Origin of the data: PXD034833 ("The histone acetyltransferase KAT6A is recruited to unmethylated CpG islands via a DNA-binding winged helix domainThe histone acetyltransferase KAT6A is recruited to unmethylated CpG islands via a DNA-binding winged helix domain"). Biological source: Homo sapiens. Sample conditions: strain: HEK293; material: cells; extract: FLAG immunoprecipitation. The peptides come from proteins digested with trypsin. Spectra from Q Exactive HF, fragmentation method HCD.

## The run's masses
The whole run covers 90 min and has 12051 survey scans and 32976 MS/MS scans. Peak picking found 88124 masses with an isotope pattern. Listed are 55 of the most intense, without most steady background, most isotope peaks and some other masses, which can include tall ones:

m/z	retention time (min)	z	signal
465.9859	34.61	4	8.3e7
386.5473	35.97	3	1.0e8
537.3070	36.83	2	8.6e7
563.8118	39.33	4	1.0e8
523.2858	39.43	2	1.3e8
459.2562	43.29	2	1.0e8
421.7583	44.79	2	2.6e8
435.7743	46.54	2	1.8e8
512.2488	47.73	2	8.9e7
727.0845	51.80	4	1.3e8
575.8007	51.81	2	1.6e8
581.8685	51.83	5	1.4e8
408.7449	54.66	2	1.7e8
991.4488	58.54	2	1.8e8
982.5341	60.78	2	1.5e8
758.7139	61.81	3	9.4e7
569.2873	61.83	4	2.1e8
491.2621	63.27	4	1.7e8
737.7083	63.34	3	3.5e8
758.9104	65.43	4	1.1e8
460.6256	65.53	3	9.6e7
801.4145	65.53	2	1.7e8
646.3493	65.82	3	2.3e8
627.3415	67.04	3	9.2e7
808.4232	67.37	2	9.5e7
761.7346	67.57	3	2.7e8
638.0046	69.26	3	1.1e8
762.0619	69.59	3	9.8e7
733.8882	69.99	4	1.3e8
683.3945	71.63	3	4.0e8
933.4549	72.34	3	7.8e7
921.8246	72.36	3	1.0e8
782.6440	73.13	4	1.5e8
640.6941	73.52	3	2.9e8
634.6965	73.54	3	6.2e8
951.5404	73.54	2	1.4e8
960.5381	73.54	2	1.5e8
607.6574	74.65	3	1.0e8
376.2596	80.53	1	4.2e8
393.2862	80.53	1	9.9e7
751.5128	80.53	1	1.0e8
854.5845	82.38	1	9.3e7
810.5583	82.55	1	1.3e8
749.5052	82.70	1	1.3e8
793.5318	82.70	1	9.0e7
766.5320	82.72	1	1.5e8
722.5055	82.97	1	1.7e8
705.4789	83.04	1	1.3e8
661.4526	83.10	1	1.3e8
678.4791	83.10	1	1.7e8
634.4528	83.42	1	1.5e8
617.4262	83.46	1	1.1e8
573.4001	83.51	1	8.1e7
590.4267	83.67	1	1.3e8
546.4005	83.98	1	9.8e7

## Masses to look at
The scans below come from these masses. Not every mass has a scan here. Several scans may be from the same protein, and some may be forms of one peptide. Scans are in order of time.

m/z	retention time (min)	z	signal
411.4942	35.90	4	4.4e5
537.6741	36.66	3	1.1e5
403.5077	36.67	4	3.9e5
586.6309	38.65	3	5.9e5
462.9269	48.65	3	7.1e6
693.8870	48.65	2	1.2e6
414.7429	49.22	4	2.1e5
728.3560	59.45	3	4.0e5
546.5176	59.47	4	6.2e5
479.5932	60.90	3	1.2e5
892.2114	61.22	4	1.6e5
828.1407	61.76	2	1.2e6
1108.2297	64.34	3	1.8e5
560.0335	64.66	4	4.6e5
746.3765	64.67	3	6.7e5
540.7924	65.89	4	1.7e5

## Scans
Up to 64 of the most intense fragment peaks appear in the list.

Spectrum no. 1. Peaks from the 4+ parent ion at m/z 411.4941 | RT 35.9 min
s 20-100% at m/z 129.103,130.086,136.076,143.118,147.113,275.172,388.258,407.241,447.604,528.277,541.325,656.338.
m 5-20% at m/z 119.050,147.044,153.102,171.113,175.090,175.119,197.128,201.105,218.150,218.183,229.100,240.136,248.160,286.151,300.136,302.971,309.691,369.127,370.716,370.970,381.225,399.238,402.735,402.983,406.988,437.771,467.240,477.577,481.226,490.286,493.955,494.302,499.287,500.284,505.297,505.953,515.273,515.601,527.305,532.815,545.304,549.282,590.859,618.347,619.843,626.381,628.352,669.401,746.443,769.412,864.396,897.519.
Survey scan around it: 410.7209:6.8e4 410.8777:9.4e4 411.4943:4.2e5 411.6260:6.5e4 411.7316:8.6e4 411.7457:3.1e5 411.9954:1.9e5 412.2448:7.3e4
Fragment assignments:
m/z 129.103: y1-18
m/z 130.086: y1-17
m/z 147.113: y1
m/z 218.150: y2
m/z 275.172: y3
m/z 286.151: b2
m/z 381.225: b3-18
m/z 388.258: y4
m/z 399.238: b3
m/z 406.988: precursor-18^4+
m/z 407.241: precursor-17^4+
m/z 437.771: y8^2+
m/z 499.287: y5-18
m/z 500.284: a4
m/z 528.277: b4
m/z 618.347: y6
m/z 619.843: b10-17^2+
m/z 628.352: b10^2+
m/z 656.338: b5
m/z 746.443: y7
m/z 769.412: b6
m/z 897.519: b7
Likeliest peptide: ERLEQIKKTELGAK
Confidence: firm, 99%

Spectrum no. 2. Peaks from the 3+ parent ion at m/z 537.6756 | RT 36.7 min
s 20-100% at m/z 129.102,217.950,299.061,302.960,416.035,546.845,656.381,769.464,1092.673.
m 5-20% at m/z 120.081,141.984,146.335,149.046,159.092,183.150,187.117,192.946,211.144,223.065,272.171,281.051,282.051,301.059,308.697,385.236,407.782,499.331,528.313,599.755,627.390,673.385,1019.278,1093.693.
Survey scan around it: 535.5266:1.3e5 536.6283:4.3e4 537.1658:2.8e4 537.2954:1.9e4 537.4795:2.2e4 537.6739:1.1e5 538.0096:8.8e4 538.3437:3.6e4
Fragment assignments:
m/z 187.117: b3-18^2+
m/z 211.144: b2-17
m/z 272.171: y2
m/z 308.697: b5^2+
m/z 385.236: y6^2+
m/z 546.845: y9^2+
m/z 656.381: y5
m/z 769.464: y6
Likeliest peptide: KVYKPIILQQKPR
Confidence: good, 90%

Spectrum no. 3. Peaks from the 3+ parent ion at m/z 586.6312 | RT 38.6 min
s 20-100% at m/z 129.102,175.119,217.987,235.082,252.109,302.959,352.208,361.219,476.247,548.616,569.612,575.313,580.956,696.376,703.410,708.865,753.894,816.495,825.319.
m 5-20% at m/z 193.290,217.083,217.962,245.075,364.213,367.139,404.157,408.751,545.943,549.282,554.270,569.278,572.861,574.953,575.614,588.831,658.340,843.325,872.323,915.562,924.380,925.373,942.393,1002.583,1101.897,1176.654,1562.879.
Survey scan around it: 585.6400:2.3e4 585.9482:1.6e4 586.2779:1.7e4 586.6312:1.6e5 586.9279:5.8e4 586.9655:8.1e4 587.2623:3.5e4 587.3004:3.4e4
Fragment assignments:
m/z 175.119: y1
m/z 235.082: b2-17
m/z 252.109: b2
m/z 352.208: y6^2+
m/z 361.219: y3
m/z 367.139: b3
m/z 408.751: y7^2+
m/z 476.247: y4
m/z 548.616: y15^3+
m/z 575.313: y5
m/z 580.956: precursor-17^3+
m/z 588.831: y11^2+
m/z 696.376: y13^2+
m/z 703.410: y6
m/z 753.894: y14^2+
m/z 816.495: y7
m/z 825.319: b8-18
m/z 843.325: b8
m/z 915.562: y8
m/z 924.380: b9-18
m/z 925.373: b9-17
m/z 942.393: b9
m/z 1176.654: y11
Likeliest peptide: NHDSQSSSVLKVDSVR
Confidence: firm, 99%

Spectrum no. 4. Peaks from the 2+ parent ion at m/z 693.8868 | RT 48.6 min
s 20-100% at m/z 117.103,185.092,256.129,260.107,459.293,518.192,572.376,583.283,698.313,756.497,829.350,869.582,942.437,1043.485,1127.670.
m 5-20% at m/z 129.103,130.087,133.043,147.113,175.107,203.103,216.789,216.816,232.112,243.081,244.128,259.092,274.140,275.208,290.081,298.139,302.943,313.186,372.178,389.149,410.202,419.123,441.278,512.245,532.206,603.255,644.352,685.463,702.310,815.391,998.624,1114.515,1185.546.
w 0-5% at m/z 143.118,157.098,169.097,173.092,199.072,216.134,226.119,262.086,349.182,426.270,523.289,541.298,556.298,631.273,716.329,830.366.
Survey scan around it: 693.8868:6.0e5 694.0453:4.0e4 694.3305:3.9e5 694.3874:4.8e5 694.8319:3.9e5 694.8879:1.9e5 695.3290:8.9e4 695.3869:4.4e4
Fragment assignments:
m/z 129.103: y1-18
m/z 130.087: y1-17
m/z 133.043: imm. C(cam)
m/z 147.113: y1
m/z 157.098: int(PS-28)
m/z 185.092: int(PS)
m/z 216.134: int(SK)
m/z 232.112: a2
m/z 259.092: int(EE)
m/z 260.107: b2
m/z 262.086: int(C[Carbamidomethyl]E-28)
m/z 275.208: y2
m/z 290.081: int(C[Carbamidomethyl]E)
m/z 313.186: int(PSK)
m/z 372.178: int(EEI)
m/z 389.149: b3
m/z 419.123: int(C[Carbamidomethyl]EE)
m/z 426.270: int(IPSK)
m/z 441.278: y4-18
m/z 459.293: y4
m/z 518.192: b4
m/z 532.206: int(C[Carbamidomethyl]EEI)
m/z 572.376: y5
m/z 631.273: b5
m/z 644.352: y11^2+
m/z 685.463: y6
m/z 702.310: b6
m/z 756.497: y7
m/z 815.391: b7
m/z 869.582: y8
m/z 998.624: y9
m/z 1127.670: y10
Likeliest peptide: VC[Carbamidomethyl]EEIAIIPSKK
Confidence: firm, 99%

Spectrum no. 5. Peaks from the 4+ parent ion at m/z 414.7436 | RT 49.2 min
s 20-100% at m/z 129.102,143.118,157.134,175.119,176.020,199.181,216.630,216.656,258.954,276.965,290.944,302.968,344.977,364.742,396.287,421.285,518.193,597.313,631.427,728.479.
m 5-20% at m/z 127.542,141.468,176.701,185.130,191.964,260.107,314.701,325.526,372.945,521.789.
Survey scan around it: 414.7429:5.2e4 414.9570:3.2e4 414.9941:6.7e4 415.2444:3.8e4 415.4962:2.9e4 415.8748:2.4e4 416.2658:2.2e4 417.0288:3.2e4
Compared with scan 4, this peptide measures about 269.19 Da heavier. Shared peaks include that scan's b2 and b4. Moved by the same mass: scan 4's y4 to 728.479 (y6 here).
Fragment assignments:
m/z 175.119: y1
m/z 260.107: b2
m/z 364.742: y6^2+
m/z 421.285: y7^2+
m/z 518.193: b4
m/z 631.427: y5
m/z 728.479: y6
Likeliest peptide: VC[Carbamidomethyl]EEIAIIPSKKLR
Confidence: good, 90%

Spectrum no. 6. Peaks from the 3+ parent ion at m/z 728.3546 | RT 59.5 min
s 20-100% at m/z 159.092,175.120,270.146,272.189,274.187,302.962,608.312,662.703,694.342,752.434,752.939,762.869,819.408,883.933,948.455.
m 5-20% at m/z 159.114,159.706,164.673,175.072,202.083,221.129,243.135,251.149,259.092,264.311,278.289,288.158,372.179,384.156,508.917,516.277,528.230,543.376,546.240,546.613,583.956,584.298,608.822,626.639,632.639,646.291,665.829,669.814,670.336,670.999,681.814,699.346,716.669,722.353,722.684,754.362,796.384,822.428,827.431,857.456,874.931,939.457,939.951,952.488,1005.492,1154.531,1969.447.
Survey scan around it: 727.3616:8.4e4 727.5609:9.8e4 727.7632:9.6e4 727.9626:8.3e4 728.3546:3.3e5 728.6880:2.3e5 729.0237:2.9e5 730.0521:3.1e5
Fragment assignments:
m/z 159.092: imm. W
m/z 175.072: b2
m/z 175.120: y1
m/z 243.135: int(LE)
m/z 251.149: int(LH)
m/z 259.092: int(EE)
m/z 270.146: b3-18
m/z 272.189: y4^2+
m/z 274.187: y2
m/z 288.158: b3
m/z 372.179: int(LEE)
m/z 528.230: b5-18
m/z 543.376: y4
m/z 546.240: b5
m/z 608.312: y10^2+
m/z 632.639: y16^3+
m/z 665.829: y11^2+
m/z 670.336: y17^3+
m/z 694.342: y12^2+
m/z 699.346: y18^3+
m/z 722.353: precursor-18^3+
m/z 722.684: precursor-17^3+
m/z 754.362: y13-17^2+
m/z 762.869: y13^2+
m/z 796.384: b7
m/z 819.408: y14^2+
m/z 827.431: y7-17
m/z 874.931: y15-18^2+
m/z 883.933: y15^2+
m/z 939.457: y16-18^2+
m/z 939.951: y16-17^2+
m/z 948.455: y16^2+
Likeliest peptide: SSLEELHGDANWGEDLRVR
Confidence: firm, 99%

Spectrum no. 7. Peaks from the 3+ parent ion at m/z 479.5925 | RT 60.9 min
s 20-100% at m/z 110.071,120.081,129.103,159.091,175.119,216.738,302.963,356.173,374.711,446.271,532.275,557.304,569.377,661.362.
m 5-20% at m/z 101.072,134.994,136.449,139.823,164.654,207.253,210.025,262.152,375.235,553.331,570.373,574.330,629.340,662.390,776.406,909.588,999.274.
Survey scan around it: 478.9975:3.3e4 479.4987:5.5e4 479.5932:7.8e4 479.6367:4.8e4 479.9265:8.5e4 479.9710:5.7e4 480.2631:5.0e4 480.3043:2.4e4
Fragment assignments:
m/z 120.081: imm. F
m/z 175.119: y1
m/z 262.152: y2
m/z 375.235: y3
m/z 446.271: y4
m/z 557.304: y5-17
m/z 574.330: y5
m/z 629.340: b5
m/z 661.362: y6
m/z 776.406: b6
Likeliest peptide: FLRDPFSQALSR
Confidence: firm, 99%

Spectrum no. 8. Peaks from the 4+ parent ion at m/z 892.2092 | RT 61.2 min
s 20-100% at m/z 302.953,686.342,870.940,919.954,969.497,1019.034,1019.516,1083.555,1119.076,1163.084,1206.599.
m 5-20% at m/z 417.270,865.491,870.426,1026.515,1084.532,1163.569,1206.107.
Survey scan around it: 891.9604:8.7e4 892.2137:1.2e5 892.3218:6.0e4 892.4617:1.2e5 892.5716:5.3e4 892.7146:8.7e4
Fragment assignments:
m/z 686.342: b7
m/z 870.426: y15^2+
m/z 919.954: y16^2+
m/z 969.497: y17^2+
m/z 1019.034: y18^2+
m/z 1083.555: y19^2+
m/z 1119.076: y20^2+
m/z 1206.107: y22^2+
m/z 1206.599: y22^2+ isotope
Likeliest peptide: GGKTVNELQNLSSAEVVVPRDQTPDENDQVVVK at M+1
Confidence: good, 85%

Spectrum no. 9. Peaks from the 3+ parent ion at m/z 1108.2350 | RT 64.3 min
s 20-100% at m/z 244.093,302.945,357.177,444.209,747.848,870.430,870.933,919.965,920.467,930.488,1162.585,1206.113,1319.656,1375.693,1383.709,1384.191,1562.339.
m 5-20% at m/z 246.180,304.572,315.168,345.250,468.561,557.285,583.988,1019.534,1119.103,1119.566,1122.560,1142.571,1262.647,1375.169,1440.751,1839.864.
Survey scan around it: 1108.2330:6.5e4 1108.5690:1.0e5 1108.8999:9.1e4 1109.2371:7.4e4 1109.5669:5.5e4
Fragment assignments:
m/z 244.093: int(NE)
m/z 246.180: y2
m/z 315.168: b3
m/z 345.250: y3
m/z 357.177: int(NEL)
m/z 444.209: b4
m/z 557.285: b5
m/z 870.430: y15^2+
m/z 870.933: y15^2+ isotope
m/z 919.965: y16^2+
m/z 920.467: y16^2+ isotope
m/z 930.488: y8
m/z 1142.571: y10
m/z 1162.585: y21^2+
m/z 1206.113: y22^2+
m/z 1262.647: y23^2+
m/z 1319.656: y24^2+
m/z 1375.169: y25-17^2+
m/z 1383.709: y25^2+
Likeliest peptide: TVNELQNLSSAEVVVPRDQTPDENDQVVVK
Confidence: good, 90%

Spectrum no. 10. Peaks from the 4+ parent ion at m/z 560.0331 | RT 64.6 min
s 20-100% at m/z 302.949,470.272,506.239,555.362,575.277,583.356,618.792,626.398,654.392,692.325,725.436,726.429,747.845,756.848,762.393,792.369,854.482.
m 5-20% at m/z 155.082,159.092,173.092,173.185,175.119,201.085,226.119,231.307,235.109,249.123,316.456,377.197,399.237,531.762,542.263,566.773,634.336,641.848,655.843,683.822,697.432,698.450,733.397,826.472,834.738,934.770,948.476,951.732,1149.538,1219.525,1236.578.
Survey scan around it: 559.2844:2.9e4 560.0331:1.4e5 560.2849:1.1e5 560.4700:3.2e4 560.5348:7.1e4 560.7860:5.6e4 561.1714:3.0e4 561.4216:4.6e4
Fragment assignments:
m/z 159.092: imm. W
m/z 173.092: int(EA-28)
m/z 175.119: y1
m/z 201.085: int(EA)
m/z 235.109: int(FS)
m/z 377.197: y3
m/z 399.237: b3
m/z 470.272: b4
m/z 506.239: y4
m/z 531.762: y8^2+
m/z 555.362: a5
m/z 575.277: y9^2+
m/z 583.356: b5
m/z 618.792: y10^2+
m/z 626.398: a6
m/z 634.336: y5
m/z 654.392: b6
m/z 692.325: y11^2+
m/z 697.432: a7
m/z 725.436: b7
m/z 747.845: y12-18^2+
m/z 756.848: y12^2+
m/z 762.393: y6
m/z 792.369: y13^2+
m/z 948.476: y7
m/z 1149.538: y9
m/z 1236.578: y10
Likeliest peptide: RLEALAAEFSSNWQKEAMR
Confidence: firm, 99%

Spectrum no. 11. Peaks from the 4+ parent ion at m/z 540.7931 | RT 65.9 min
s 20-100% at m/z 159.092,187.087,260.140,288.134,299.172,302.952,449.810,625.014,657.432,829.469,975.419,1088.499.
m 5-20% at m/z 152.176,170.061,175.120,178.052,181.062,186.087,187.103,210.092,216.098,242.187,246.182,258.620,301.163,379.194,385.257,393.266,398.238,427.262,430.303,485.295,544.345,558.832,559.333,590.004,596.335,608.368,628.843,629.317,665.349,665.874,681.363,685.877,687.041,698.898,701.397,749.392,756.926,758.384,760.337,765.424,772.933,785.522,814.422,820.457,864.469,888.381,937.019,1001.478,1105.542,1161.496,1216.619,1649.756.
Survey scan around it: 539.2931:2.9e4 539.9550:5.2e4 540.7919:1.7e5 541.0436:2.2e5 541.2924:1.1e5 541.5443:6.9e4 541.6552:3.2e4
Fragment assignments:
m/z 159.092: imm. W
m/z 186.087: int(NA)
m/z 216.098: int(SQ)
m/z 242.187: int(IK)
m/z 246.182: y2
m/z 260.140: a2
m/z 288.134: b2
m/z 299.172: int(INA)
m/z 393.266: y7^2+
m/z 398.238: int(NALV)
m/z 430.303: y4
m/z 449.810: y8^2+
m/z 544.345: y5
m/z 625.014: y16^3+
m/z 657.432: y6
m/z 687.041: y17^3+
m/z 698.898: y12-17^2+
m/z 772.933: y13^2+
m/z 785.522: y7
m/z 820.457: y14-18^2+
m/z 829.469: y14^2+
m/z 937.019: y16^2+
Likeliest peptide: TWSQIMREDDIKINALVK
Confidence: firm, 99%

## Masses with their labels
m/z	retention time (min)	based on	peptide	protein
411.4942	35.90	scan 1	ERLEQIKKTELGAK	EIF3A
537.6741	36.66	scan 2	KVYKPIILQQKPR	ZDBF2
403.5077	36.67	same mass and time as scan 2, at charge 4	KVYKPIILQQKPR	ZDBF2
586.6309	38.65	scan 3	NHDSQSSSVLKVDSVR	ZDBF2
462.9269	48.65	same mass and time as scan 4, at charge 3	VC[Carbamidomethyl]EEIAIIPSKK	RPS17
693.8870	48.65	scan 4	VC[Carbamidomethyl]EEIAIIPSKK	RPS17
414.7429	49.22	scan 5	VC[Carbamidomethyl]EEIAIIPSKKLR	RPS17
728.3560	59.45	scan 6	SSLEELHGDANWGEDLRVR	SUN2
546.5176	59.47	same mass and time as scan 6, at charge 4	SSLEELHGDANWGEDLRVR	SUN2
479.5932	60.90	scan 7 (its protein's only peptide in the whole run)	FLRDPFSQALSR	ESS2 (rests on one peptide)
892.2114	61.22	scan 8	GGKTVNELQNLSSAEVVVPRDQTPDENDQVVVK at M+1	IGF2BP3
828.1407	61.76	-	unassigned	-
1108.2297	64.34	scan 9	TVNELQNLSSAEVVVPRDQTPDENDQVVVK	IGF2BP3
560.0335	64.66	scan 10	RLEALAAEFSSNWQKEAMR	SUN2
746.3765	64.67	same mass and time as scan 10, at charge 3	RLEALAAEFSSNWQKEAMR	SUN2
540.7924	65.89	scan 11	TWSQIMREDDIKINALVK	ZDBF2

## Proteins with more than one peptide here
- Scans 2, 3 and 11: 3 peptides of DBF4-type zinc finger-containing protein 2 (ZDBF2, Q9HCK1). These scans cover residues 1784-1799, 1831-1848 and 2193-2205 of its 2354 residues.
- Scans 4 and 5: 2 peptides of Small ribosomal subunit protein eS17 (RPS17, P08708). These scans cover residues 34-47 of its 135 residues.
- Scans 6 and 10: 2 peptides of SUN domain-containing protein 2 (SUN2, Q9UH99). These scans cover residues 84-102 and 286-304 of its 717 residues.
- Scans 8 and 9: 2 peptides of Insulin-like growth factor 2 mRNA-binding protein 3 (IGF2BP3, O00425). These scans cover residues 506-538 of its 579 residues.